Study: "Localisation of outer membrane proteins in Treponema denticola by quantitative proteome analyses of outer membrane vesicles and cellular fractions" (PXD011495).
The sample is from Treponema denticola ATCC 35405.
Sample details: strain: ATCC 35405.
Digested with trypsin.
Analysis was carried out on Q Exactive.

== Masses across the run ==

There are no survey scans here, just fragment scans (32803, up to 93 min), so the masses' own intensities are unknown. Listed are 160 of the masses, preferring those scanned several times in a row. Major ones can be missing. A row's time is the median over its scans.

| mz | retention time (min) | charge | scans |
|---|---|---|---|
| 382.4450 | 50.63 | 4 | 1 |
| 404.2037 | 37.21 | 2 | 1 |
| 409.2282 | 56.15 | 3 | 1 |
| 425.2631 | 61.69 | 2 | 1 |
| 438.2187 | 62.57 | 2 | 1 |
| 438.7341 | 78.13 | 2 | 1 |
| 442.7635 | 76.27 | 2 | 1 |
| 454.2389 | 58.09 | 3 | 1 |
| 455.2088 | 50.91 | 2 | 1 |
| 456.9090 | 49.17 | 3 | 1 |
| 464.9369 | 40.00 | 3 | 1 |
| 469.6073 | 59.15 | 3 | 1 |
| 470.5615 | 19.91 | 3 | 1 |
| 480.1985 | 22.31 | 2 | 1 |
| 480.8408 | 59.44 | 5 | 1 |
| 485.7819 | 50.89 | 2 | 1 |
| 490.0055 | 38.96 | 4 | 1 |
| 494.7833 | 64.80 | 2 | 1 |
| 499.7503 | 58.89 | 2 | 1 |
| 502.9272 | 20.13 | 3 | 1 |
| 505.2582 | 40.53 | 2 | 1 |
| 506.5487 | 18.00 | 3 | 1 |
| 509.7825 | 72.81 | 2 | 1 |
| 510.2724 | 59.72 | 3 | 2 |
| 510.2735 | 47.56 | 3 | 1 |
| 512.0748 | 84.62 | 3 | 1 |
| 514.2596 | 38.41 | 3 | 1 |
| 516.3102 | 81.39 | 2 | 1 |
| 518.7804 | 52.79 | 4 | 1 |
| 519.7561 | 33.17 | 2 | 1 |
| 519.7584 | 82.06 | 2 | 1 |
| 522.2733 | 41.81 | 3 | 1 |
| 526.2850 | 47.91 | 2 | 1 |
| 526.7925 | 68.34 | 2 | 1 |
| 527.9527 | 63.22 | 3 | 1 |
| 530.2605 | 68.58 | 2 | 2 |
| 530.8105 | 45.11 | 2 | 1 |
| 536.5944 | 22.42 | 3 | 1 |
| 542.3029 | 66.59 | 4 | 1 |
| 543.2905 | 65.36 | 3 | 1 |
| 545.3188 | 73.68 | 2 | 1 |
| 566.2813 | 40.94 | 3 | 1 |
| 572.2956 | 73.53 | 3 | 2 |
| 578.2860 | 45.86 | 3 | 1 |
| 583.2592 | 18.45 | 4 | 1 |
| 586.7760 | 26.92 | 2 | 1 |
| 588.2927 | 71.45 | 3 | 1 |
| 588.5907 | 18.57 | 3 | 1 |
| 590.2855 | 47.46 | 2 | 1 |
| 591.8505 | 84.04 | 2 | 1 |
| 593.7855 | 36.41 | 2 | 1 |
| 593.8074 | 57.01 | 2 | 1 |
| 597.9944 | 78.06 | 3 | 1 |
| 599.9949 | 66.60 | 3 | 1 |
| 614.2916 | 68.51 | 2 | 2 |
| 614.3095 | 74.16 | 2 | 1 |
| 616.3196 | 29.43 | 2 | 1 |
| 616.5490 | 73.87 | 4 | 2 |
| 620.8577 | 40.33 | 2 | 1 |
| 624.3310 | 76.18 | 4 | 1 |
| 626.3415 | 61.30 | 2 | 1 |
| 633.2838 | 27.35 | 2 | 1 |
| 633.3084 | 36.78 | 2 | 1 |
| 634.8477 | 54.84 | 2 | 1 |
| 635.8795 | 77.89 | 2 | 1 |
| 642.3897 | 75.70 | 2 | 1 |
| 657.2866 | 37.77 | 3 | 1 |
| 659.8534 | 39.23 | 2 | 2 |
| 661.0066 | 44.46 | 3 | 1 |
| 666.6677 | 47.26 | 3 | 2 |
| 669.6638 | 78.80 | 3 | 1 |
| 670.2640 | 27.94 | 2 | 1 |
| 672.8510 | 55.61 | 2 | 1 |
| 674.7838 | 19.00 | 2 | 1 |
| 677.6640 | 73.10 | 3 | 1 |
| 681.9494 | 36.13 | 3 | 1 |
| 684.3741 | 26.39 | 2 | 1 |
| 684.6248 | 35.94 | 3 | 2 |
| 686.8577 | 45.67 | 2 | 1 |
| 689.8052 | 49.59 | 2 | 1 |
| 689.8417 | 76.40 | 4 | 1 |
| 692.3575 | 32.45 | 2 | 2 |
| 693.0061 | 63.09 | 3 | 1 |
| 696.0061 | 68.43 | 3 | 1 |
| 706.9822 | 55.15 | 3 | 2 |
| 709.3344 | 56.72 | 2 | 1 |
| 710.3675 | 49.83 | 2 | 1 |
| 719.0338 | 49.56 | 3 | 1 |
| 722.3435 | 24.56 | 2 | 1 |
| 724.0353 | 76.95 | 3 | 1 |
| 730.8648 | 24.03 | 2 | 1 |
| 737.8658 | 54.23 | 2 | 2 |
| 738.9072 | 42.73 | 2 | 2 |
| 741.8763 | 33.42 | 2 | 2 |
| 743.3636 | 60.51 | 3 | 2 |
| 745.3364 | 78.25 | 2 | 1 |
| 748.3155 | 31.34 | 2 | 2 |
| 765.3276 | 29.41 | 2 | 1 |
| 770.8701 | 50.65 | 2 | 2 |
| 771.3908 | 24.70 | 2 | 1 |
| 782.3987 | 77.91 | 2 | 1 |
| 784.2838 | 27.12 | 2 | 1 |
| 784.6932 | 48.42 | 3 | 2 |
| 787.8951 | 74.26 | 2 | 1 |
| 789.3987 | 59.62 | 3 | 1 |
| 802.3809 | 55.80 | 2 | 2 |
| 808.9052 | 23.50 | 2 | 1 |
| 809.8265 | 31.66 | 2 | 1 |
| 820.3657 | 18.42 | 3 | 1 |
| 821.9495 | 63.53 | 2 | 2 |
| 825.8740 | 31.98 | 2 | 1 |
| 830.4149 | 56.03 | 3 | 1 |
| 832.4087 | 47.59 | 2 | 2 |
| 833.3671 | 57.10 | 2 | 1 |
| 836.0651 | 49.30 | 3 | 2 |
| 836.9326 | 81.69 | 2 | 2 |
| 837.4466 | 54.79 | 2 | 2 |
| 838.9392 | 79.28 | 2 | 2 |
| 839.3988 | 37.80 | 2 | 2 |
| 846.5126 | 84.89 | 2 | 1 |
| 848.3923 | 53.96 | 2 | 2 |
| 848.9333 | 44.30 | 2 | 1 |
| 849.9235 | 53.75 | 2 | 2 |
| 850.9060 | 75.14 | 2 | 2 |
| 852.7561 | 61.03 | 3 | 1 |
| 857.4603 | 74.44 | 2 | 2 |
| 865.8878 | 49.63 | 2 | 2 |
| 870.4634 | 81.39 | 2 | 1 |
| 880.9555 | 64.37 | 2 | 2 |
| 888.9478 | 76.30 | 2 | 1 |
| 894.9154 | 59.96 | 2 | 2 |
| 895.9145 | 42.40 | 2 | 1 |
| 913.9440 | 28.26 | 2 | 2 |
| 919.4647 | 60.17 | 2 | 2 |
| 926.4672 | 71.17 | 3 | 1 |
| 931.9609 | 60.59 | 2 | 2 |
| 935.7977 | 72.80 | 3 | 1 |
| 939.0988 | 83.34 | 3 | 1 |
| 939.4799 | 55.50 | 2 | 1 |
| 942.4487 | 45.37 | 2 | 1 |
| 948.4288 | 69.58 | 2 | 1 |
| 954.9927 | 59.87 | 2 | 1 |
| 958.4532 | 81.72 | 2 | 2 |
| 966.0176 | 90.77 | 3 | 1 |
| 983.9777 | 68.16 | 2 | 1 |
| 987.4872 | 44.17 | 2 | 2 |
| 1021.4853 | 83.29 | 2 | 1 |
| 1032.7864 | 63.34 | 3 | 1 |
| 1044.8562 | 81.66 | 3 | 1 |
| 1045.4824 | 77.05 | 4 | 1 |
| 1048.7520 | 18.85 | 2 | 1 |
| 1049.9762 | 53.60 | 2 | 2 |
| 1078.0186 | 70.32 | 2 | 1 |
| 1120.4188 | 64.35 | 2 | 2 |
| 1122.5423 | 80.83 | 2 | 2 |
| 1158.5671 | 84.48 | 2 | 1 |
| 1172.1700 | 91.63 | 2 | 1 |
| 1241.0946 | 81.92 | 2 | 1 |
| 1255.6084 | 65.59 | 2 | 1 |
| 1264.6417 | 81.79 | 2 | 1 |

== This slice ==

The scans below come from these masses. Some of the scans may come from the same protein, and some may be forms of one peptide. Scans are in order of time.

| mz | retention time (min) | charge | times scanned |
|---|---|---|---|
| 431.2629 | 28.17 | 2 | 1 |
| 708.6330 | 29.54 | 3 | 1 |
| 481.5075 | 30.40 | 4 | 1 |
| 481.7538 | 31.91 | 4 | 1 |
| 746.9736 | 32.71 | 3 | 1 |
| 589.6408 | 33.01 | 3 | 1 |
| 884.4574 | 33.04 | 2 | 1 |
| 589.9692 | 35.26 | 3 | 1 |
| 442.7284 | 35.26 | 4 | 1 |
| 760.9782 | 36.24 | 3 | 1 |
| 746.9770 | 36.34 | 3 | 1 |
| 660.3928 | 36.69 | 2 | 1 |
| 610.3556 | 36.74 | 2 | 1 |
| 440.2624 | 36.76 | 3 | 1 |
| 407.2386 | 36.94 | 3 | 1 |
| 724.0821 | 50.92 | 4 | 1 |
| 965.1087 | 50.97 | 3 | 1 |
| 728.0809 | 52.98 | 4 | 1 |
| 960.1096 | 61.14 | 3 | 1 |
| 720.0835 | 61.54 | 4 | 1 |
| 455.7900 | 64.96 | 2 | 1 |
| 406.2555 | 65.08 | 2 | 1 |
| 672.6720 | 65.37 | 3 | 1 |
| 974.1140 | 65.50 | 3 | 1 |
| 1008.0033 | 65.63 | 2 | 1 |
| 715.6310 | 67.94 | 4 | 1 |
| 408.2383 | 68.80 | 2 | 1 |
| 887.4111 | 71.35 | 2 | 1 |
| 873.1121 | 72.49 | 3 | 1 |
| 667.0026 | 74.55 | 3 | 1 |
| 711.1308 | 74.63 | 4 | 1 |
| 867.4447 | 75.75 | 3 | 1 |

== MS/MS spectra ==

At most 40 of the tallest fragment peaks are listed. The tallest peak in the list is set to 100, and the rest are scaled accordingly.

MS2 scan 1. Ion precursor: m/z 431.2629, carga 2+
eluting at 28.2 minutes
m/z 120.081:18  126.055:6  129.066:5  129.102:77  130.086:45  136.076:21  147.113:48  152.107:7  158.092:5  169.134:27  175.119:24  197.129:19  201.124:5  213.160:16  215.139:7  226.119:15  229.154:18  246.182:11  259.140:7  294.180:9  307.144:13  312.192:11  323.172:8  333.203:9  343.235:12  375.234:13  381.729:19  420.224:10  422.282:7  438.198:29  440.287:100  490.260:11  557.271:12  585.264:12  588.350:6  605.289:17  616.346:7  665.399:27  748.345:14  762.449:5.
Matched peaks: y1 +K at 147.113 | y2 +V at 246.182 | y3 +P at 343.235 | y4 +P at 440.287 | y6 +PQ at 665.399 | y6++ at 333.203 | y7 +P at 762.449 | y7++ at 381.729 | b2 +VP at 197.129 | b3 +P at 294.180 | b6 +QPP at 616.346 | y1-H2O at 129.102 | y1-NH3 at 130.086 | y2-NH3 at 229.154 | a2 at 169.134 | a6 at 588.350 | int PQ at 226.119 | int PPQ at 323.172 | int PPQP at 420.224
First choice: VPPQPPVK, probability 0.99

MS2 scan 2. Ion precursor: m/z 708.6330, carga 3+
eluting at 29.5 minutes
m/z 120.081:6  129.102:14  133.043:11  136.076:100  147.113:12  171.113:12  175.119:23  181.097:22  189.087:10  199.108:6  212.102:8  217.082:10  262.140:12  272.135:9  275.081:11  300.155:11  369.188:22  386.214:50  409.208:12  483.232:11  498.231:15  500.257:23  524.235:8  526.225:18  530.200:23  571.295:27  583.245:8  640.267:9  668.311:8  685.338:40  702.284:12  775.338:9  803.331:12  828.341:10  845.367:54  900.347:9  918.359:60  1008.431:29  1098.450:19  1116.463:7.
Matched peaks: y1 +R at 175.119 | y3 +PN at 386.214 | y4 +N at 500.257 | y5 +A at 571.295 | y6 +N at 685.338 | y7 +C[Carbamidomethyl] at 845.367 | y8 +Y at 1008.431 | b2 +SE at 217.082 | b5 +TAH at 526.225 | b6 +G at 583.245 | b7 +G at 640.267 | b8 +Y at 803.331 | b9 +D at 918.359 | b11 +PT at 1116.463 | y2-NH3 at 272.135 | y3-NH3 at 369.188 | y4-NH3 at 483.232 | y6-NH3 at 668.311 | y7-NH3 at 828.341 | b9-H2O at 900.347 | b11-H2O at 1098.450 | a2 at 189.087 | a5 at 498.231 | a8 at 775.338 | int PT-CO at 171.113 | int PT-H2O at 181.097 | int PT at 199.108 | int NP at 212.102 | int C[Carbamidomethyl]N at 275.081 | C(cam) immonium at 133.043 | Y immonium at 136.076
First choice: SETAHGGYDPTYC[Carbamidomethyl]NANPNR, probability 0.99

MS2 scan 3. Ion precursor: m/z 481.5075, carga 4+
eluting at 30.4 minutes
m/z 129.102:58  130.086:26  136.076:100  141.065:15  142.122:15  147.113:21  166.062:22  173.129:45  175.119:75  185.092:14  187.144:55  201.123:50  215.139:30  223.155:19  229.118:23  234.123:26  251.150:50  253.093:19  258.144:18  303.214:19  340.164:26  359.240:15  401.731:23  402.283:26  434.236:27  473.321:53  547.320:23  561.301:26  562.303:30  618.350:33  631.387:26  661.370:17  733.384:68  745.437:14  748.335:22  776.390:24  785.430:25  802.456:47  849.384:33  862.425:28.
Matched peaks: y1 +R at 175.119 | y2 +K at 303.214 | y3 +V at 402.283 | y4 +A at 473.321 | y6 +GT at 631.387 | y7 +N at 745.437 | y8 +G at 802.456 | y8++ at 401.731 | b2 +LH at 251.150 | y8-NH3 at 785.430 | a2 at 223.155 | int TVG at 258.144 | Y immonium at 136.076
First choice: LHDKYYTTVGNGTAVKR, probability 0.99
Likely co-fragmented peptide: VEDALSATR, charge 2, m/z 481.25; its peaks: b2 at 229.118 | y4 at 434.236 | y5 at 547.320 | y7 at 733.384 | y8 at 862.425

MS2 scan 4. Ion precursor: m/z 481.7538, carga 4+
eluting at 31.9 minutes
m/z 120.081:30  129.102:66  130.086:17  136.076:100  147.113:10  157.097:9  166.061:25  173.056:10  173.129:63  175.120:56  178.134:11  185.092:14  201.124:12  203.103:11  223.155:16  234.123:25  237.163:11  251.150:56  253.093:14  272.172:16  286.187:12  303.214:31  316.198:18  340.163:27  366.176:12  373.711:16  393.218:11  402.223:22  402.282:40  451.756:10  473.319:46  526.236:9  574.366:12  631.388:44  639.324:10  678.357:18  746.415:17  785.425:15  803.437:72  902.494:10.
Relative to scan 3, this peptide measures about 0.99 Da heavier. The peaks in common include that scan's b2, y1, y2, y3, y4 and y6. Moved by the same mass, divided by the ion's charge: that scan's y7 to 746.415, y8 to 803.437, y8++ to 402.223.
Matched peaks: y1 +R at 175.120 | y2 +K at 303.214 | y3 +V at 402.282 | y4 +A at 473.319 | y4++ at 237.163 | y5 +T at 574.366 | y6 +G at 631.388 | y6++ at 316.198 | y7 +N[Deamidated] at 746.415 | y7++ at 373.711 | y8 +G at 803.437 | y8++ at 402.223 | y9++ +V at 451.756 | b2 +LH at 251.150 | b3 +D at 366.176 | y2-NH3 at 286.187 | y8-H2O at 785.425 | y8-H2O++ at 393.218 | b5-H2O at 639.324 | a2 at 223.155 | int VG-CO at 129.102 | int VG at 157.097 | int GN[Deamidated] at 173.056 | int TV-CO at 173.129 | int TT-H2O at 185.092 | int TV at 201.124 | int TT at 203.103 | int HD at 253.093 | Y immonium at 136.076
First choice: LHDKYYTTVGN[Deamidated]GTAVKR, probability 0.99

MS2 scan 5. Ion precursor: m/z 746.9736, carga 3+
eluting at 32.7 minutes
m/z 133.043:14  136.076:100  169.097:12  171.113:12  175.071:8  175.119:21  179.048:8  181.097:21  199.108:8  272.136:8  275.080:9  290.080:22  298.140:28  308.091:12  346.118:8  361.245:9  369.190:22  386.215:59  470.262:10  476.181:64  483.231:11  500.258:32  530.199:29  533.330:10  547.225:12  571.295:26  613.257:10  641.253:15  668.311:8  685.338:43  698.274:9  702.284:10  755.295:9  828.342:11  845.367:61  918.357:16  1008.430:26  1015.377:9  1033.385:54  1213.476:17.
Compared with scan 2, the neutral mass is about 115.02 Da heavier. Shared peaks include that scan's y1, y3, y4, y5, y6, y7 and y8. Shifted by that mass: scan 2's b5 to 641.253 (b6 here), b6 to 698.274 (b7 here), b7 to 755.295 (b8 here), b8 to 918.357 (b9 here), b9 to 1033.385 (b10 here).
Matched peaks: y1 +R at 175.119 | y3 +PN at 386.215 | y4 +N at 500.258 | y5 +A at 571.295 | y6 +N at 685.338 | y7 +C[Carbamidomethyl] at 845.367 | y8 +Y at 1008.430 | b6 at 641.253 | b7 +G at 698.274 | b8 +G at 755.295 | b9 +Y at 918.357 | b10 +D at 1033.385 | y2-NH3 at 272.136 | y3-NH3 at 369.190 | y4-NH3 at 483.231 | y6-NH3 at 668.311 | y7-NH3 at 828.342 | b10-H2O at 1015.377 | b12-H2O at 1213.476 | a2 at 175.071 | a6 at 613.257 | int PT-CO at 171.113 | int PT-H2O at 181.097 | int PT at 199.108 | int C[Carbamidomethyl]N at 275.080 | int C[Carbamidomethyl]NA at 346.118 | C(cam) immonium at 133.043 | Y immonium at 136.076
First choice: DSETAHGGYDPTYC[Carbamidomethyl]NANPNR, probability 0.99

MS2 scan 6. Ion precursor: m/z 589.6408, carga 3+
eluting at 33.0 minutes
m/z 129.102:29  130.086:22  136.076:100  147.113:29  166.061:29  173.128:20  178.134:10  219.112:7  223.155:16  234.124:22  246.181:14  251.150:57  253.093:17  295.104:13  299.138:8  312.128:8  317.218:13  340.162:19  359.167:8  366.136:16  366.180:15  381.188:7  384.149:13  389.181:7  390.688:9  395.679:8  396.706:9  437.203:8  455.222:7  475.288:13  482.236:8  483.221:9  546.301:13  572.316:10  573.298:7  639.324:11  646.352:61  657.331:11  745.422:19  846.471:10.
Compared with scan 3, this peptide measures about 156.10 Da lighter. Shared peaks include that scan's b2. Shifted by that mass: scan 3's y2 to 147.113 (y1 here), y3 to 246.181 (y2 here), y4 to 317.218 (y3 here), y6 to 475.288 (y5 here), y8 to 646.352 (y7 here).
Matched peaks: y1 +K at 147.113 | y2 +V at 246.181 | y3 +A at 317.218 | y5 +GT at 475.288 | y7 +GN at 646.352 | y8 +V at 745.422 | y9 +T at 846.471 | b2 +LH at 251.150 | b3 +D at 366.180 | b5 +KY at 657.331 | y1-H2O at 129.102 | y1-NH3 at 130.086 | b5-H2O at 639.324 | a2 at 223.155 | int HD at 253.093 | int HDK at 381.188 | Y immonium at 136.076
First choice: LHDKYYTTVGNGTAVK, probability 0.99

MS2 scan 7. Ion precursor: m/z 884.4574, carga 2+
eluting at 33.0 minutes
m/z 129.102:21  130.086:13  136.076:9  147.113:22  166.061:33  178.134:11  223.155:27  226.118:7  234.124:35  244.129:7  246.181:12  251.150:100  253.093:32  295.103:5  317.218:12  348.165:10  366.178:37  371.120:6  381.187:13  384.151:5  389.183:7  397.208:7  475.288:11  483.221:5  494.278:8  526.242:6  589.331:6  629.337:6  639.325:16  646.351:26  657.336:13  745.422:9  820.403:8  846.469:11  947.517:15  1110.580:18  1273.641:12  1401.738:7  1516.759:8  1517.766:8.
Matched peaks: y1 +K at 147.113 | y2 +V at 246.181 | y3 +A at 317.218 | y5 +GT at 475.288 | y6 +N at 589.331 | y7 +G at 646.351 | y8 +V at 745.422 | y9 +T at 846.469 | y10 +T at 947.517 | y11 +Y at 1110.580 | y12 +Y at 1273.641 | y13 +K at 1401.738 | y14 +D at 1516.759 | b2 +LH at 251.150 | b3 +D at 366.178 | b4 +K at 494.278 | b5 +Y at 657.336 | b6 +Y at 820.403 | y1-H2O at 129.102 | y1-NH3 at 130.086 | b3-H2O at 348.165 | b5-H2O at 639.325 | a2 at 223.155 | a5 at 629.337 | int DK at 244.129 | int HD at 253.093 | int HDK at 381.187 | Y immonium at 136.076 | y14 iso1 at 1517.766
First choice: LHDKYYTTVGNGTAVK with an M+1 precursor, probability 0.99

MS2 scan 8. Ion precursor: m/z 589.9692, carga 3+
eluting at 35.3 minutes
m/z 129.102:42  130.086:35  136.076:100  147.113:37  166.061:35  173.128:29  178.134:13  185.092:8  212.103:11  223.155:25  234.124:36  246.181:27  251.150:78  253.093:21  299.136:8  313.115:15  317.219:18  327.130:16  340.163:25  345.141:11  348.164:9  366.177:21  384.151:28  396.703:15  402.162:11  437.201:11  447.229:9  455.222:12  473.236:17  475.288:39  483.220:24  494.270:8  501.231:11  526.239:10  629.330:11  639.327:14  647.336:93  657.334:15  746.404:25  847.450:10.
Relative to scan 6, the neutral mass is about 0.99 Da heavier. Recurring here: that scan's b2, b3, b5, y1, y2, y3 and y5. Moved by the same mass: scan 6's y7 to 647.336, y8 to 746.404, y9 to 847.450.
Matched peaks: y1 +K at 147.113 | y2 +V at 246.181 | y3 +A at 317.219 | y5 +GT at 475.288 | y7 +GN[Deamidated] at 647.336 | y8 +V at 746.404 | y9 +T at 847.450 | b2 +LH at 251.150 | b3 +D at 366.177 | b4 +K at 494.270 | b5 +Y at 657.334 | y1-H2O at 129.102 | y1-NH3 at 130.086 | y7-H2O at 629.330 | b3-H2O at 348.164 | b5-H2O at 639.327 | a2 at 223.155 | int HD at 253.093 | int N[Deamidated]GTA at 345.141 | Y immonium at 136.076
First choice: LHDKYYTTVGN[Deamidated]GTAVK, probability 0.98

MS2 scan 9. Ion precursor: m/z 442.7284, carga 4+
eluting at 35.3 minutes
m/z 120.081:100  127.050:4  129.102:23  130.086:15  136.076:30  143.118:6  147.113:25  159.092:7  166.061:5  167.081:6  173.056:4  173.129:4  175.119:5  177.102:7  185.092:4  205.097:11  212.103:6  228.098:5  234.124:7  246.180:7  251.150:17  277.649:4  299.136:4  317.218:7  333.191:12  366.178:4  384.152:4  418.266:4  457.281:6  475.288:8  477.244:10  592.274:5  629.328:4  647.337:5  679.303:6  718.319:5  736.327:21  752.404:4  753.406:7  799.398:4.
The same neutral mass as scan 8, in a different charge state and at about the same time. Shared peaks include that scan's b2, b3, y1, y2, y3, y5 and y7.
Matched peaks: y1 +K at 147.113 | y2 +V at 246.180 | y3 +A at 317.218 | y4 +T at 418.266 | y5 +G at 475.288 | y7 +GN[Deamidated] at 647.337 | b2 +LH at 251.150 | b3 +D at 366.178 | y1-H2O at 129.102 | y1-NH3 at 130.086 | y5-H2O at 457.281 | y7-H2O at 629.328 | b4-NH3 at 477.244 | Y immonium at 136.076
First choice: LHDKYYTTVGN[Deamidated]GTAVK, probability 0.90

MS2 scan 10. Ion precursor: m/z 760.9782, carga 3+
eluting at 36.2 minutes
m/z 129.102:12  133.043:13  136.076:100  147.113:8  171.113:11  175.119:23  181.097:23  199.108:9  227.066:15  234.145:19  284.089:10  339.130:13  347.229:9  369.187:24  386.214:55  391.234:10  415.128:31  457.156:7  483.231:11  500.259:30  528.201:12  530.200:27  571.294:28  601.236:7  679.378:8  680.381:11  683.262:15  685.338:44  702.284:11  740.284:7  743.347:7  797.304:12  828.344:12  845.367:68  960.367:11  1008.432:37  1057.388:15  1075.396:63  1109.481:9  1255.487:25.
Against scan 5, the neutral mass is about 42.01 Da heavier. Recurring here: scan 5's y1, y3, y4, y5, y6, y7 and y8. Shifted by that mass: scan 5's b6 to 683.262, b7 to 740.284, b8 to 797.304, b9 to 960.367, b10 to 1075.396.
Matched peaks: y1 +R at 175.119 | y3 +PN at 386.214 | y4 +N at 500.259 | y5 +A at 571.294 | y6 +N at 685.338 | y7 +C[Carbamidomethyl] at 845.367 | y8 +Y at 1008.432 | y9 +T at 1109.481 | b6 at 683.262 | b7 +G at 740.284 | b8 +G at 797.304 | b9 +Y at 960.367 | b10 +D at 1075.396 | y3-NH3 at 369.187 | y4-NH3 at 483.231 | y7-NH3 at 828.344 | b2-H2O at 227.066 | b4-H2O at 457.156 | b10-H2O at 1057.388 | b12-H2O at 1255.487 | int PT-CO at 171.113 | int PT-H2O at 181.097 | int PT at 199.108 | C(cam) immonium at 133.043 | Y immonium at 136.076
First choice: [Acetyl]-DSETAHGGYDPTYC[Carbamidomethyl]NANPNR, probability 0.85 / anything else, probability 0.15

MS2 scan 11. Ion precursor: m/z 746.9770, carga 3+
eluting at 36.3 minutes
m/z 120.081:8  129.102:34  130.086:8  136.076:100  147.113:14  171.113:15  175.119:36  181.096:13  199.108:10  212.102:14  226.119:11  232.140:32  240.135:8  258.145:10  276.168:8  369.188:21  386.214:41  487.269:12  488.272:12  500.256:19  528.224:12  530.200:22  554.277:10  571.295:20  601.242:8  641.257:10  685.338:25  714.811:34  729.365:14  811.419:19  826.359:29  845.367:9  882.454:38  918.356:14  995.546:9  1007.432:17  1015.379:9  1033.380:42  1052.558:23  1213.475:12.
Same precursor as scan 5, but 4 min later. Shared peaks include that scan's b9, b10, y1, y3, y4, y5, y6 and y7.
Matched peaks: y1 +R at 175.119 | y3 +PN at 386.214 | y4 +N at 500.256 | y5 +A at 571.295 | y6 +N at 685.338 | y7 +C[Carbamidomethyl] at 845.367 | b6 at 641.257 | b9 +GGY at 918.356 | b10 +D at 1033.380 | y3-NH3 at 369.188 | b10-H2O at 1015.379 | b12-H2O at 1213.475 | int PT-CO at 171.113 | int PT-H2O at 181.096 | int PT at 199.108 | int NP at 212.102 | Y immonium at 136.076
First choice: DSETAHGGYDPTYC[Carbamidomethyl]NANPNR, probability 0.90

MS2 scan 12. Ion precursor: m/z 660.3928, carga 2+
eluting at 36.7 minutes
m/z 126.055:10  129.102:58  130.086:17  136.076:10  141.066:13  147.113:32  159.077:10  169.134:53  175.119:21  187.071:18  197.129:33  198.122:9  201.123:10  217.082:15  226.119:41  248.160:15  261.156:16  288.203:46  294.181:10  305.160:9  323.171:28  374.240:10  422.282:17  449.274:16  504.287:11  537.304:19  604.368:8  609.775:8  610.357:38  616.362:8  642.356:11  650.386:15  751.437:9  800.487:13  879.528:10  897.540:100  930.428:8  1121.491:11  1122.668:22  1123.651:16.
Matched peaks: y1 +K at 147.113 | y2 +T at 248.160 | y5 +KDI at 604.368 | y7 +PV at 800.487 | y8 +P at 897.540 | y8++ at 449.274 | y11++ +PPQ at 610.357 | b2 +VP at 197.129 | b3 +P at 294.181 | y1-H2O at 129.102 | y1-NH3 at 130.086 | y8-H2O at 879.528 | a2 at 169.134 | int PQ-CO at 198.122 | int PQ at 226.119 | int PPQ at 323.171 | int PPVKD at 537.304 | int PPVKDI at 650.386
First choice: VPPQPPVKDITK with an M+1 precursor, probability 0.99

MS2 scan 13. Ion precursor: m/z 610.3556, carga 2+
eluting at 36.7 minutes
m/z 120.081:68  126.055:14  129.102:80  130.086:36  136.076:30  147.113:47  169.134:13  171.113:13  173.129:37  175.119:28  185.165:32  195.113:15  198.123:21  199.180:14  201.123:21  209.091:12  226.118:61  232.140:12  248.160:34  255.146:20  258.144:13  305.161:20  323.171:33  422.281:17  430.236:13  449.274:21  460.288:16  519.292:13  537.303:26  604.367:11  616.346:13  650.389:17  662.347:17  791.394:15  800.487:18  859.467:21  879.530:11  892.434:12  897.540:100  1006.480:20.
Matched peaks: y1 +K at 147.113 | y2 +T at 248.160 | y5 +KDI at 604.367 | y7 +PV at 800.487 | y8 +P at 897.540 | y8++ at 449.274 | b2 +PP at 195.113 | b3 +Q at 323.171 | b6 +PPV at 616.346 | b8 +KD at 859.467 | b8++ at 430.236 | b10++ +IT at 537.303 | y1-H2O at 129.102 | y1-NH3 at 130.086 | y8-H2O at 879.530 | b3-H2O at 305.161 | int PQ-CO at 198.123 | int PQ at 226.118 | int PQPPV at 519.292 | int PPVKDI at 650.389
First choice: PPQPPVKDITK, probability 0.99

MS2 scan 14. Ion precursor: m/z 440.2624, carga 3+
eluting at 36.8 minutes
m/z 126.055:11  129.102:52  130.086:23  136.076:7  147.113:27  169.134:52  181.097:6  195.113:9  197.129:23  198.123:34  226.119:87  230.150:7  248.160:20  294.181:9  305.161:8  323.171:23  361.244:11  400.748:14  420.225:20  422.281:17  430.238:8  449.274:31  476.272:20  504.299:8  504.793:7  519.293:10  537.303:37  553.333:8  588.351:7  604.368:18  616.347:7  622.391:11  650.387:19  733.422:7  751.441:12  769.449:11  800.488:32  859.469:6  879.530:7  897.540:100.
Relative to scan 13, the neutral mass is about 99.07 Da heavier. Recurring here: scan 13's y1, y2, y5, y7, y8 and y8++. Shifted by that mass: scan 13's b2 to 294.181 (b3 here).
Matched peaks: y1 +K at 147.113 | y2 +T at 248.160 | y3 +I at 361.244 | y4 +D at 476.272 | y5 +K at 604.368 | y7 +PV at 800.488 | y7++ at 400.748 | y8 +P at 897.540 | y8++ at 449.274 | b2 +VP at 197.129 | b3 +P at 294.181 | b5 +QP at 519.293 | b6 +P at 616.347 | y1-H2O at 129.102 | y1-NH3 at 130.086 | y2-H2O at 230.150 | y8-H2O at 879.530 | y9-H2O++ at 504.299 | y9-NH3++ at 504.793 | a2 at 169.134 | a6 at 588.351 | int PP at 195.113 | int PQ-CO at 198.123 | int PQ at 226.119 | int PPQ at 323.171 | int PPQP at 420.225 | int PPVKD at 537.303 | int PVKDI at 553.333 | int PPVKDI at 650.387
First choice: VPPQPPVKDITK, probability 0.99

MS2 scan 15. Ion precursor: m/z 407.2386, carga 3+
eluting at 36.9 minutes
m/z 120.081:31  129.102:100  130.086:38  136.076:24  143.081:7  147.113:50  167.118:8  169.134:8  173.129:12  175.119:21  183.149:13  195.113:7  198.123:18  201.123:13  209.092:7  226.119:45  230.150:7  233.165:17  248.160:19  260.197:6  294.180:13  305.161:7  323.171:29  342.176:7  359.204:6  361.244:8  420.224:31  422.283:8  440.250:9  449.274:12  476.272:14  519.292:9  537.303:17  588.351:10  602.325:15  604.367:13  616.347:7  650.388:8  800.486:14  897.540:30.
The same neutral mass as scan 13, at another charge and at about the same time. Shared peaks include scan 13's b6, b10++, y1, y2, y5, y7, y8 and y8++.
Matched peaks: y1 +K at 147.113 | y2 +T at 248.160 | y3 +I at 361.244 | y4 +D at 476.272 | y5 +K at 604.367 | y7 +PV at 800.486 | y8 +P at 897.540 | y8++ at 449.274 | b2 +PP at 195.113 | b3 +Q at 323.171 | b4 +P at 420.224 | b6 +PV at 616.347 | b10++ at 537.303 | y1-H2O at 129.102 | y1-NH3 at 130.086 | y2-H2O at 230.150 | b3-H2O at 305.161 | a2 at 167.118 | a6 at 588.351 | int PQ-CO at 198.123 | int PQ at 226.119 | int PPV at 294.180 | int PVKD at 440.250 | int PQPPV at 519.292 | int PPVKDI at 650.388
First choice: PPQPPVKDITK, probability 0.99

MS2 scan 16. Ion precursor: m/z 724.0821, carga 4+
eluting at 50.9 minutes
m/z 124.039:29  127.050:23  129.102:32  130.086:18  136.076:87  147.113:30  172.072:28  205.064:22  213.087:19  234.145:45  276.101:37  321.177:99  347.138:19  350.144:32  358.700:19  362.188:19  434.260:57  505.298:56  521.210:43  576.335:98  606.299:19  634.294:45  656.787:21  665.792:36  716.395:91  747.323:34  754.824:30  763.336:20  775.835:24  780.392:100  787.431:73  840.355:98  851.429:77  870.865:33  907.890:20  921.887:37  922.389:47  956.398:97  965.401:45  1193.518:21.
Matched peaks: y1 +K at 147.113 | y2 +S at 234.145 | y3 +S at 321.177 | y4 +L at 434.260 | y5 +A at 505.298 | y6 +A at 576.335 | y7++ +M[Oxidation] at 362.188 | y8 +G at 780.392 | y9 +A at 851.429 | b2 +GN at 172.072 | b5 +PDH at 521.210 | b6 +I at 634.294 | b7 +E at 763.336 | b12 at 1193.518 | b13++ +H at 665.792 | b14++ +Y at 747.323 | b15++ +G at 775.835 | b16++ +E at 840.355 | b17++ +Y at 921.887 | b18++ +S at 965.401 | y1-H2O at 129.102 | y1-NH3 at 130.086 | y8-CH4SO at 716.395 | y9-CH4SO at 787.431 | b13-H2O++ at 656.787 | b18-H2O++ at 956.398 | a6 at 606.299 | int GM[Oxidation] at 205.064 | int PD at 213.087 | int AGM[Oxidation] at 276.101 | int AGM[Oxidation]A at 347.138 | int PDH at 350.144 | Y immonium at 136.076 | b17++ iso1 at 922.389
First choice: GNPDHIEASNASHYGEYSIAGM[Oxidation]AALSSK, probability 0.99

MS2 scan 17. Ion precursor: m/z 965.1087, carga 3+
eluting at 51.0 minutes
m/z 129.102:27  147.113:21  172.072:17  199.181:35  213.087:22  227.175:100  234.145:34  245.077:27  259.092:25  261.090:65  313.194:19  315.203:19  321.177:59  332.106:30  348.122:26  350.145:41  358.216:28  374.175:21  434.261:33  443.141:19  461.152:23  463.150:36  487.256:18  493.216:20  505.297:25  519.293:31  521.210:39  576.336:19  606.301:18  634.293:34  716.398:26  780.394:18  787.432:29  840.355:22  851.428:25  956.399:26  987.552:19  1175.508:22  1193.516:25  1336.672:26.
The same neutral mass as scan 16, at another charge and at about the same time. Shared peaks include scan 16's y1, y2, y3, y4, y5, y6, y8 and y9.
Matched peaks: y1 +K at 147.113 | y2 +S at 234.145 | y3 +S at 321.177 | y4 +L at 434.261 | y5 +A at 505.297 | y6 +A at 576.336 | y8 +GM[Oxidation] at 780.394 | y9 +A at 851.428 | b2 +GN at 172.072 | b5 +PDH at 521.210 | b6 +I at 634.293 | b12 at 1193.516 | b16++ at 840.355 | y1-H2O at 129.102 | y8-CH4SO at 716.398 | y9-CH4SO at 787.432 | y11-CH4SO at 987.552 | y14-CH4SO at 1336.672 | b12-H2O at 1175.508 | b18-H2O++ at 956.399 | a5 at 493.216 | a6 at 606.301 | int PDH at 350.145
First choice: GNPDHIEASNASHYGEYSIAGM[Oxidation]AALSSK, probability 0.90

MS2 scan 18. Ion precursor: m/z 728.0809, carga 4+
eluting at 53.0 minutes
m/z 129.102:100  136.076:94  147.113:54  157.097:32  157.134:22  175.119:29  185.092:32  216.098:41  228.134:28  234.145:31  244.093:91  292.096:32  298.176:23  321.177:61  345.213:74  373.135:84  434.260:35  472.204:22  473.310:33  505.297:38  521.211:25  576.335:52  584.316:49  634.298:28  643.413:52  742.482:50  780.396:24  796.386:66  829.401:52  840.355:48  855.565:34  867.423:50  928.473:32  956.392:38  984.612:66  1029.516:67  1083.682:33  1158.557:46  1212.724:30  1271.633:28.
Matched peaks: y1 +K at 147.113 | y2 +S at 234.145 | y3 +S at 321.177 | y4 +L at 434.260 | y5 +A at 505.297 | y6 +A at 576.335 | y8 +GM[Dioxidation] at 796.386 | y9 +A at 867.423 | b5 at 521.211 | b6 +I at 634.298 | b16++ at 840.355 | y1-H2O at 129.102 | b18-H2O++ at 956.392 | int AGM[Dioxidation] at 292.096 | Y immonium at 136.076
First choice: GNPDHIEASNASHYGEYSIAGM[Dioxidation]AALSSK, probability 0.40 / anything else, probability 0.60

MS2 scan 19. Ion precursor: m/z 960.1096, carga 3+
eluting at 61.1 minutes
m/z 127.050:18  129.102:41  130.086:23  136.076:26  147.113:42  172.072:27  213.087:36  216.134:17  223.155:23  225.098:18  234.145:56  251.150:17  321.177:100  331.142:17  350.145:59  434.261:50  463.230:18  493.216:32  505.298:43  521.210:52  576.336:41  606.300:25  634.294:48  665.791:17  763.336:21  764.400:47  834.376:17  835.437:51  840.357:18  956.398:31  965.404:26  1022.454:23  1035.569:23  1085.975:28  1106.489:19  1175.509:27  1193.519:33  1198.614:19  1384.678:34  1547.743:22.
Matched peaks: y1 +K at 147.113 | y2 +S at 234.145 | y3 +S at 321.177 | y4 +L at 434.261 | y5 +A at 505.298 | y6 +A at 576.336 | y8 +GM at 764.400 | y9 +A at 835.437 | y12 +YSI at 1198.614 | y14 +GE at 1384.678 | y15 +Y at 1547.743 | b2 +GN at 172.072 | b5 +PDH at 521.210 | b6 +I at 634.294 | b7 +E at 763.336 | b8 +A at 834.376 | b11 +SNA at 1106.489 | b12 +S at 1193.519 | b13++ +H at 665.791 | b16++ +YGE at 840.357 | b18++ +YS at 965.404 | b21++ +IAG at 1085.975 | y1-H2O at 129.102 | y1-NH3 at 130.086 | y2-H2O at 216.134 | b12-H2O at 1175.509 | b18-H2O++ at 956.398 | a5 at 493.216 | a6 at 606.300 | int PD at 213.087 | int HI-CO at 223.155 | int SH at 225.098 | int HI at 251.150 | int AGMA at 331.142 | int PDH at 350.145 | int PDHI at 463.230 | Y immonium at 136.076
First choice: GNPDHIEASNASHYGEYSIAGMAALSSK with an M+1 precursor, probability 0.99

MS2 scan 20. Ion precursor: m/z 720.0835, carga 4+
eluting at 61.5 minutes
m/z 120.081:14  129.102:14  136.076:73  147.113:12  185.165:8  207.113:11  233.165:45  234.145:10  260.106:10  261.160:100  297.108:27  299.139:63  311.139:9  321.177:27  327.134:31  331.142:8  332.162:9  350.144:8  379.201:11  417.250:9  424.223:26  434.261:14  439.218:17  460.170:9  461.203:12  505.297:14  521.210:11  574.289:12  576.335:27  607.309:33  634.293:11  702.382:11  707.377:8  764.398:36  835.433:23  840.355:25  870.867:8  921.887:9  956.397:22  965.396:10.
Against scan 16, the neutral mass is about 15.99 Da lighter. The peaks in common include that scan's b17++, b18++, y1, y2, y3, y4, y5 and y6. Shifted by that mass: that scan's y8 to 764.398, y9 to 835.433.
Matched peaks: y1 +K at 147.113 | y2 +S at 234.145 | y3 +S at 321.177 | y4 +L at 434.261 | y5 +A at 505.297 | y6 +A at 576.335 | y7 +M at 707.377 | y8 +G at 764.398 | y9 +A at 835.433 | b5 at 521.210 | b6 +I at 634.293 | b9++ +EAS at 461.203 | b16++ at 840.355 | b17++ +Y at 921.887 | b18++ +S at 965.396 | y1-H2O at 129.102 | b18-H2O++ at 956.397 | int AGM at 260.106 | int AGMA at 331.142 | int PDH at 350.144 | Y immonium at 136.076
First choice: GNPDHIEASNASHYGEYSIAGMAALSSK, probability 0.99

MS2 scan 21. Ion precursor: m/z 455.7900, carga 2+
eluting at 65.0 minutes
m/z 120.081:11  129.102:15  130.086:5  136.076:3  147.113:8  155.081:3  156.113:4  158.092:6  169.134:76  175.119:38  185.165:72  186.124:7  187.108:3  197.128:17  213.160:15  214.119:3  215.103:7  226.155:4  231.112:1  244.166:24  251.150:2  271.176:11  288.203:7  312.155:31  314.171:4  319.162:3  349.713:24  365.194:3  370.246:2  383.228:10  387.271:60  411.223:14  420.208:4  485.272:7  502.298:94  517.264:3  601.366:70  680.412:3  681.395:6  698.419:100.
Matched peaks: y1 +R at 175.119 | y2 +L at 288.203 | y3 +V at 387.271 | y4 +D at 502.298 | y5 +V at 601.366 | y6 +P at 698.419 | y6++ at 349.713 | b2 +VL at 213.160 | y1-NH3 at 158.092 | y2-NH3 at 271.176 | y3-NH3 at 370.246 | y4-NH3 at 485.272 | y6-H2O at 680.412 | y6-NH3 at 681.395 | a2 at 185.165 | int PV-CO at 169.134 | int VD-CO at 187.108 | int PV at 197.128 | int VD at 215.103 | int PVD at 312.155 | int VDV at 314.171 | int PVDV at 411.223
First choice: VLPVDVLR, probability 0.99

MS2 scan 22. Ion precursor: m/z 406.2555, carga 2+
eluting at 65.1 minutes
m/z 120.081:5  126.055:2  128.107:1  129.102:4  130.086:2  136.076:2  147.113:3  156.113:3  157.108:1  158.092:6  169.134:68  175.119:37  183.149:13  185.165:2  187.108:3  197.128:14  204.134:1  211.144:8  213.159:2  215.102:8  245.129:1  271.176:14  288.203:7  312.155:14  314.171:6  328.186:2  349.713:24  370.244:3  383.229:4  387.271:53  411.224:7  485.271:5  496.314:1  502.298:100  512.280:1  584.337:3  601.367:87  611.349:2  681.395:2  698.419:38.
Against scan 21, this peptide measures about 99.07 Da lighter. Recurring here: that scan's y1, y2, y3, y4, y5, y6 and y6++.
Matched peaks: y1 +R at 175.119 | y2 +L at 288.203 | y3 +V at 387.271 | y4 +D at 502.298 | y5 +V at 601.367 | y6 +P at 698.419 | y6++ at 349.713 | b2 +LP at 211.144 | y1-H2O at 157.108 | y1-NH3 at 158.092 | y2-NH3 at 271.176 | y3-NH3 at 370.244 | y4-NH3 at 485.271 | y5-NH3 at 584.337 | y6-NH3 at 681.395 | a2 at 183.149 | int PV-CO at 169.134 | int VL-CO at 185.165 | int VD-CO at 187.108 | int PV at 197.128 | int VL at 213.159 | int VD at 215.102 | int PVD at 312.155 | int VDV at 314.171 | int DVL at 328.186 | int PVDV at 411.224
First choice: LPVDVLR, probability 0.99

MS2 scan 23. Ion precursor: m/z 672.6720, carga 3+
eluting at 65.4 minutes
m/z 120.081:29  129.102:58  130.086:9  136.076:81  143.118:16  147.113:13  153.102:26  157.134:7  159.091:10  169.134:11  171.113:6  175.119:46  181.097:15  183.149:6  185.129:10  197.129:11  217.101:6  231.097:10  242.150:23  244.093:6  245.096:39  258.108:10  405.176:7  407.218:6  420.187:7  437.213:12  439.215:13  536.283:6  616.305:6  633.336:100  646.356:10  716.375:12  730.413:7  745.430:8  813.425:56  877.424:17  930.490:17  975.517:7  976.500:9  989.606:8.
Matched peaks: y1 +R at 175.119 | y3 +FD at 437.213 | y4 +V at 536.283 | y5 +P at 633.336 | y7 +PM[Oxidation] at 877.424 | y7++ at 439.215 | b6 at 646.356 | b7 +V at 745.430 | b9 +TE at 975.517 | y3-NH3 at 420.187 | y5-NH3 at 616.305 | y6-CH4SO at 716.375 | y7-CH4SO at 813.425 | y7-CH4SO++ at 407.218 | int PV-CO at 169.134 | int PV at 197.129 | int PM[Oxidation]-CO at 217.101 | int TE at 231.097 | int PM[Oxidation] at 245.096 | int GEA at 258.108 | int GEAF at 405.176 | F immonium at 120.081 | Y immonium at 136.076
First choice: IKGEAFVTEYPM[Oxidation]PVFDR with an M+1 precursor, probability 0.98

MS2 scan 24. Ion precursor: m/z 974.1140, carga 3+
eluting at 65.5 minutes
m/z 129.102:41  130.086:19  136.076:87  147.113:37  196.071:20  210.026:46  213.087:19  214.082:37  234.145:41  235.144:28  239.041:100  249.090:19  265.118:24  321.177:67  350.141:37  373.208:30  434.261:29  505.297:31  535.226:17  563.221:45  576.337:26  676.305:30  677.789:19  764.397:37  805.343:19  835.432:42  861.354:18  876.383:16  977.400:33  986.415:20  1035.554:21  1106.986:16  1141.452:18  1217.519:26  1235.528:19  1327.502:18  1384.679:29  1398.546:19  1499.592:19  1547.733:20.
Matched peaks: none
First choice: no peptide assigned

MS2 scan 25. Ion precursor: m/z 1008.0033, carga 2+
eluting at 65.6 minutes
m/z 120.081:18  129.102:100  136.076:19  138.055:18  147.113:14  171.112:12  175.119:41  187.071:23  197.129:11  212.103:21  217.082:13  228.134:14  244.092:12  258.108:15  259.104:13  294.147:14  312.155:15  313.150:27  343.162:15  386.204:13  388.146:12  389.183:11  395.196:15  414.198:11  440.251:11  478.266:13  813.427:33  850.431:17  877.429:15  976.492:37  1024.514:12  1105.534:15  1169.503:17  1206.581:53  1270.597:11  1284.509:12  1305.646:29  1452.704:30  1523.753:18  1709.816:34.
Matched peaks: y1 +R at 175.119 | y7 at 877.429 | y10 +TEY at 1270.597 | y7-CH4SO at 813.427 | y8-CH4SO at 976.492 | y9-CH4SO at 1105.534 | y10-CH4SO at 1206.581 | y11-CH4SO at 1305.646 | y13-CH4SO at 1523.753 | y15-CH4SO at 1709.816 | F immonium at 120.081 | Y immonium at 136.076
First choice: IKGEAFVTEYPM[Oxidation]PVFDR, probability 0.60 / GLAGHRFPGEEAAETVVM[Oxidation]K, probability 0.10 / anything else, probability 0.30

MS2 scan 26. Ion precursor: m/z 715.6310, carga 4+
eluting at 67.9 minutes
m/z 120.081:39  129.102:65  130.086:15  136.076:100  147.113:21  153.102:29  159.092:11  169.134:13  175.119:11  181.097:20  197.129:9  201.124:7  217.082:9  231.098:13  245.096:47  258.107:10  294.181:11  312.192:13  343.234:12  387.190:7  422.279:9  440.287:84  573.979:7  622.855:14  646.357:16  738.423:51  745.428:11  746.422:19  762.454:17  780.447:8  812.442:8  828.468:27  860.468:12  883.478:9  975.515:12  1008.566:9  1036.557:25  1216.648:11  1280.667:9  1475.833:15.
Matched peaks: y1 +K at 147.113 | y3 +PV at 343.234 | y4 +P at 440.287 | y7 +PPQ at 762.454 | y13 at 1475.833 | y13++ at 738.423 | y15++ +PM[Oxidation] at 860.468 | y15+++ at 573.979 | b6 at 646.357 | b7 +V at 745.428 | b9 +TE at 975.515 | y1-H2O at 129.102 | y1-NH3 at 130.086 | y4-H2O at 422.279 | b8-H2O at 828.468 | int PV-CO at 169.134 | int PV at 197.129 | int VT at 201.124 | int TE at 231.098 | int PM[Oxidation] at 245.096 | int GEA at 258.107 | int VPP at 294.181 | F immonium at 120.081 | Y immonium at 136.076
First choice: IKGEAFVTEYPM[Oxidation]PVFDRVPPQPPVK with an M+2 precursor, probability 0.90

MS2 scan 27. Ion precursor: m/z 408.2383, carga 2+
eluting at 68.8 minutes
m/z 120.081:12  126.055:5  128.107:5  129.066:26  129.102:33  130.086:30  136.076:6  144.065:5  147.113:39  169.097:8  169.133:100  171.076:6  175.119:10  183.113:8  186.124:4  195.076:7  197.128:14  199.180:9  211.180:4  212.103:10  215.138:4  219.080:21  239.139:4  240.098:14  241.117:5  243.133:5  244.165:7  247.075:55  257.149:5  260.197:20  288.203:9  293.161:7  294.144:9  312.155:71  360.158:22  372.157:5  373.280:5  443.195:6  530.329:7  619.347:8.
Matched peaks: y1 +K at 147.113 | y2 +I at 260.197 | y3 +L at 373.280 | y5 +DM at 619.347 | b2 +[Delta:H(2)C(2)]-AV at 197.128 | b3 +D at 312.155 | b4 +M at 443.195 | y1-H2O at 129.102 | y1-NH3 at 130.086 | b3-H2O at 294.144 | a2 at 169.133 | int DM-CO at 219.080 | int DM at 247.075 | int DML at 360.158
First choice: [Delta:H(2)C(2)]-AVDMLIK, probability 0.90

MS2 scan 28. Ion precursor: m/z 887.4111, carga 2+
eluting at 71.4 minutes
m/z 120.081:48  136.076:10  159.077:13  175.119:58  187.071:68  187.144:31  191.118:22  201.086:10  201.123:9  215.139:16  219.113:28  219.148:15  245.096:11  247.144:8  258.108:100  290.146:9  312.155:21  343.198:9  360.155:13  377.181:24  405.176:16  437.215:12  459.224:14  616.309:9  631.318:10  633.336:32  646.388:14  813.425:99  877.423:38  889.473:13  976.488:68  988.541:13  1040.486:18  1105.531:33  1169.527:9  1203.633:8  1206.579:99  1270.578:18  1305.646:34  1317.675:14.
Matched peaks: y1 +R at 175.119 | y2 +D at 290.146 | y3 +F at 437.215 | y5 +PV at 633.336 | y7 +PM[Oxidation] at 877.423 | y8 +Y at 1040.486 | y9 +E at 1169.527 | y10 +T at 1270.578 | b2 +GE at 187.071 | b3 +A at 258.108 | b4 +F at 405.176 | y5-NH3 at 616.309 | y7-CH4SO at 813.425 | y8-CH4SO at 976.488 | y9-CH4SO at 1105.531 | y10-CH4SO at 1206.579 | y11-CH4SO at 1305.646 | a2 at 159.077 | a4 at 377.181 | int AF-CO at 191.118 | int EA at 201.086 | int VT at 201.123 | int AF at 219.113 | int FV-CO at 219.148 | int PM[Oxidation] at 245.096 | int FV at 247.144 | int PVFD at 459.224 | F immonium at 120.081 | Y immonium at 136.076
First choice: GEAFVTEYPM[Oxidation]PVFDR, probability 0.99

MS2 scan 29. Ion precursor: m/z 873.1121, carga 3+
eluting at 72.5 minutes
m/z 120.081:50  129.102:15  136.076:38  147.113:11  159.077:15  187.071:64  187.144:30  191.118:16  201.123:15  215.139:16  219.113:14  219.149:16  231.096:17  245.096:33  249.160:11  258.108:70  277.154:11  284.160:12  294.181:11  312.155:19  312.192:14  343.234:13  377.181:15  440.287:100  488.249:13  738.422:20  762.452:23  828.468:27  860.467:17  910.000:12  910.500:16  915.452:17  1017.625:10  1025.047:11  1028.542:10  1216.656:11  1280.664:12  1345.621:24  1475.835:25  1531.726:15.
Matched peaks: y1 +K at 147.113 | y3 +PV at 343.234 | y4 +P at 440.287 | y7 +PPQ at 762.452 | y9 +RV at 1017.625 | y13 at 1475.835 | y13++ at 738.422 | y15++ +PM[Oxidation] at 860.467 | b2 +GE at 187.071 | b3 +A at 258.108 | y1-H2O at 129.102 | y15-CH4SO++ at 828.468 | a2 at 159.077 | int AF-CO at 191.118 | int VT at 201.123 | int AF at 219.113 | int TE at 231.096 | int PM[Oxidation] at 245.096 | int VPP at 294.181 | F immonium at 120.081 | Y immonium at 136.076
First choice: GEAFVTEYPM[Oxidation]PVFDRVPPQPPVK with an M+1 precursor, probability 0.90

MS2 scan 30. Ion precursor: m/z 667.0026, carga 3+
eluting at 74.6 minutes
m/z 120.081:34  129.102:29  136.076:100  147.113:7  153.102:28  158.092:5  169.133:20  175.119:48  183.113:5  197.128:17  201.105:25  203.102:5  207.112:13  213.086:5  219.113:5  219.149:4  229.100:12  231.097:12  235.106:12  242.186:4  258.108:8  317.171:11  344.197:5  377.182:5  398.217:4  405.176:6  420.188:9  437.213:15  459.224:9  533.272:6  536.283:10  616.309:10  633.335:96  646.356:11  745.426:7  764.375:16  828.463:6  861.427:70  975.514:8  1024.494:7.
Compared with scan 28, the neutral mass is about 225.18 Da heavier. Recurring here: that scan's y1, y3 and y5.
Matched peaks: y1 +R at 175.119 | y3 +FD at 437.213 | y3++ at 219.113 | y4 +V at 536.283 | y5 +P at 633.335 | y5++ at 317.171 | y6 +M at 764.375 | y7 +P at 861.427 | y8 +Y at 1024.494 | b2 +IK at 242.186 | b6 at 646.356 | b7 +V at 745.426 | b9 +TE at 975.514 | y1-NH3 at 158.092 | y3-NH3 at 420.188 | y5-NH3 at 616.309 | b8-H2O at 828.463 | int PV-CO at 169.133 | int PV at 197.128 | int PM-CO at 201.105 | int TE-CO at 203.102 | int TE-H2O at 213.086 | int PM at 229.100 | int TE at 231.097 | int GEA at 258.108 | int PVF at 344.197 | int GEAF at 405.176 | int PVFD at 459.224 | F immonium at 120.081 | Y immonium at 136.076
First choice: IKGEAFVTEYPMPVFDR, probability 0.99

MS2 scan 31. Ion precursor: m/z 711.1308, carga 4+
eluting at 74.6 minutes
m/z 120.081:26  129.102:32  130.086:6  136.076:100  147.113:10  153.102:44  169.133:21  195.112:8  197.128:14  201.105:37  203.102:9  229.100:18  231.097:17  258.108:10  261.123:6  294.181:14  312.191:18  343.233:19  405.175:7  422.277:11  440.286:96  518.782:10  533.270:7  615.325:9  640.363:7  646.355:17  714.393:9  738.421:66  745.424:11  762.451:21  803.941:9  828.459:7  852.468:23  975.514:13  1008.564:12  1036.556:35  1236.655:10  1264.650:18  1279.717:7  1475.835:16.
Compared with scan 30, the neutral mass is about 842.51 Da heavier. Recurring here: that scan's b6, b7 and b9. Moved by the same mass, divided by the ion's charge: scan 30's y3 to 1279.717 (y11 here), y3++ to 640.363 (y11++ here), y5 to 1475.835 (y13 here), y5++ to 738.421 (y13++ here).
Matched peaks: y1 +K at 147.113 | y3 +PV at 343.233 | y4 +P at 440.286 | y7 +PPQ at 762.451 | y11 at 1279.717 | y11++ at 640.363 | y13 +PV at 1475.835 | y13++ at 738.421 | y14++ +M at 803.941 | y15++ +P at 852.468 | b6 at 646.355 | b7 +V at 745.424 | b9 +TE at 975.514 | y1-H2O at 129.102 | y1-NH3 at 130.086 | y4-H2O at 422.277 | b8-H2O at 828.459 | int PV-CO at 169.133 | int PP at 195.112 | int PV at 197.128 | int PM-CO at 201.105 | int TE-CO at 203.102 | int PM at 229.100 | int TE at 231.097 | int GEA at 258.108 | int YP at 261.123 | int VPP at 294.181 | int GEAF at 405.175 | int PVFDR at 615.325 | int PVFDRV at 714.393 | F immonium at 120.081 | Y immonium at 136.076
First choice: IKGEAFVTEYPMPVFDRVPPQPPVK, probability 0.90

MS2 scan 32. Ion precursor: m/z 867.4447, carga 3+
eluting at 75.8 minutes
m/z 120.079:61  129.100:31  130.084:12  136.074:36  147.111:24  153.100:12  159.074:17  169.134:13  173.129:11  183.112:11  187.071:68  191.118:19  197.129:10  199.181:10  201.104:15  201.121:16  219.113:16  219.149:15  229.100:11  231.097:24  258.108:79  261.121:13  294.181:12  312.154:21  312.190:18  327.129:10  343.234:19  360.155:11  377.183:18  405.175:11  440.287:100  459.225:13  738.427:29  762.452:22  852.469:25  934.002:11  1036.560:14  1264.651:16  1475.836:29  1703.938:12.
Relative to scan 31, this peptide measures about 241.18 Da lighter. The peaks in common include that scan's y1, y3, y4, y7, y13, y13++ and y15++. Moved by the same mass: that scan's b6 to 405.175 (b4 here).
Matched peaks: y1 +K at 147.111 | y3 +PV at 343.234 | y4 +P at 440.287 | y7 +PPQ at 762.452 | y13 at 1475.836 | y13++ at 738.427 | y15 +PM at 1703.938 | y15++ at 852.469 | y16++ +Y at 934.002 | b2 +GE at 187.071 | b3 +A at 258.108 | b4 +F at 405.175 | y1-NH3 at 130.084 | a2 at 159.074 | a4 at 377.183 | int PV-CO at 169.134 | int VT-CO at 173.129 | int VT-H2O at 183.112 | int AF-CO at 191.118 | int PV at 197.129 | int PM-CO at 201.104 | int VT at 201.121 | int AF at 219.113 | int PM at 229.100 | int TE at 231.097 | int YP at 261.121 | int VPP at 294.181 | int PVFD at 459.225 | F immonium at 120.079 | Y immonium at 136.074
First choice: GEAFVTEYPMPVFDRVPPQPPVK, probability 0.90

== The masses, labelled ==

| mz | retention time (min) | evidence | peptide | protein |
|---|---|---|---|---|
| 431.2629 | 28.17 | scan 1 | VPPQPPVK | grdB-2 |
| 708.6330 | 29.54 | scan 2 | SETAHGGYDPTYC[Carbamidomethyl]NANPNR | grdB-2 |
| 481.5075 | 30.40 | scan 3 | LHDKYYTTVGNGTAVKR | grdB-2 |
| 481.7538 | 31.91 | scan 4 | LHDKYYTTVGN[Deamidated]GTAVKR | grdB-2 |
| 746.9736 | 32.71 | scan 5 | DSETAHGGYDPTYC[Carbamidomethyl]NANPNR | grdB-2 |
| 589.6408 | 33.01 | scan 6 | LHDKYYTTVGNGTAVK | grdB-2 |
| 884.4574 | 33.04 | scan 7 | LHDKYYTTVGNGTAVK with an M+1 precursor | grdB-2 |
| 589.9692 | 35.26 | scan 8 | LHDKYYTTVGN[Deamidated]GTAVK | grdB-2 |
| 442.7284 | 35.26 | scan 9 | LHDKYYTTVGN[Deamidated]GTAVK | grdB-2 |
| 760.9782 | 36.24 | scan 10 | [Acetyl]-DSETAHGGYDPTYC[Carbamidomethyl]NANPNR | grdB-2 |
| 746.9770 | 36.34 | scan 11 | DSETAHGGYDPTYC[Carbamidomethyl]NANPNR | grdB-2 |
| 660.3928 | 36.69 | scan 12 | VPPQPPVKDITK with an M+1 precursor | grdB-2 |
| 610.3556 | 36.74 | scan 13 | PPQPPVKDITK | grdB-2 |
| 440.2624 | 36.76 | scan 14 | VPPQPPVKDITK | grdB-2 |
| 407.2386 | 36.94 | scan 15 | PPQPPVKDITK | grdB-2 |
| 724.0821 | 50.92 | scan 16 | GNPDHIEASNASHYGEYSIAGM[Oxidation]AALSSK | grdB-2 |
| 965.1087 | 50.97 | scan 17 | GNPDHIEASNASHYGEYSIAGM[Oxidation]AALSSK | grdB-2 |
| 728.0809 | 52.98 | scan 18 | GNPDHIEASNASHYGEYSIAGM[Dioxidation]AALSSK (only a guess) | grdB-2, if the peptide is right |
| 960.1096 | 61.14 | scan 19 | GNPDHIEASNASHYGEYSIAGMAALSSK with an M+1 precursor | grdB-2 |
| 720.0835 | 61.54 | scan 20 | GNPDHIEASNASHYGEYSIAGMAALSSK | grdB-2 |
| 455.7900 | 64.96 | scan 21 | VLPVDVLR | grdB-2 |
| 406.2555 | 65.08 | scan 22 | LPVDVLR | grdB-2 |
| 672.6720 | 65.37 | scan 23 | IKGEAFVTEYPM[Oxidation]PVFDR with an M+1 precursor | grdB-2 |
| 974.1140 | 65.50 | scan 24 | not assigned | - |
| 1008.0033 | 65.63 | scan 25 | IKGEAFVTEYPM[Oxidation]PVFDR (uncertain) | grdB-2, if the peptide is right |
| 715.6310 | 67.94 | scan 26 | IKGEAFVTEYPM[Oxidation]PVFDRVPPQPPVK with an M+2 precursor | grdB-2 |
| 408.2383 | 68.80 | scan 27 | [Delta:H(2)C(2)]-AVDMLIK | grdB-2 |
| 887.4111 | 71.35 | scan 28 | GEAFVTEYPM[Oxidation]PVFDR | grdB-2 |
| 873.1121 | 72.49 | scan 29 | GEAFVTEYPM[Oxidation]PVFDRVPPQPPVK with an M+1 precursor | grdB-2 |
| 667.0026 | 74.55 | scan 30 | IKGEAFVTEYPMPVFDR | grdB-2 |
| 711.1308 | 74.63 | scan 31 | IKGEAFVTEYPMPVFDRVPPQPPVK | grdB-2 |
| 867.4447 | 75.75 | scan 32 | GEAFVTEYPMPVFDRVPPQPPVK | grdB-2 |

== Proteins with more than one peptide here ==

- Scans 1, 2, 3, 4, 5, 6, 7, 8, 9, 10, 11, 12, 13, 14, 15, 16, 17, 19, 20, 21, 22, 23, 26, 27, 28, 29, 30, 31 and 32: 15 peptides of Glycine reductase complex selenoprotein GrdB2 (grdB-2, Q73KU8). These scans cover residues 189-195, 197-225, 240-295 and 306-322 of its 431 residues. Scans 18 and 25 may belong here too.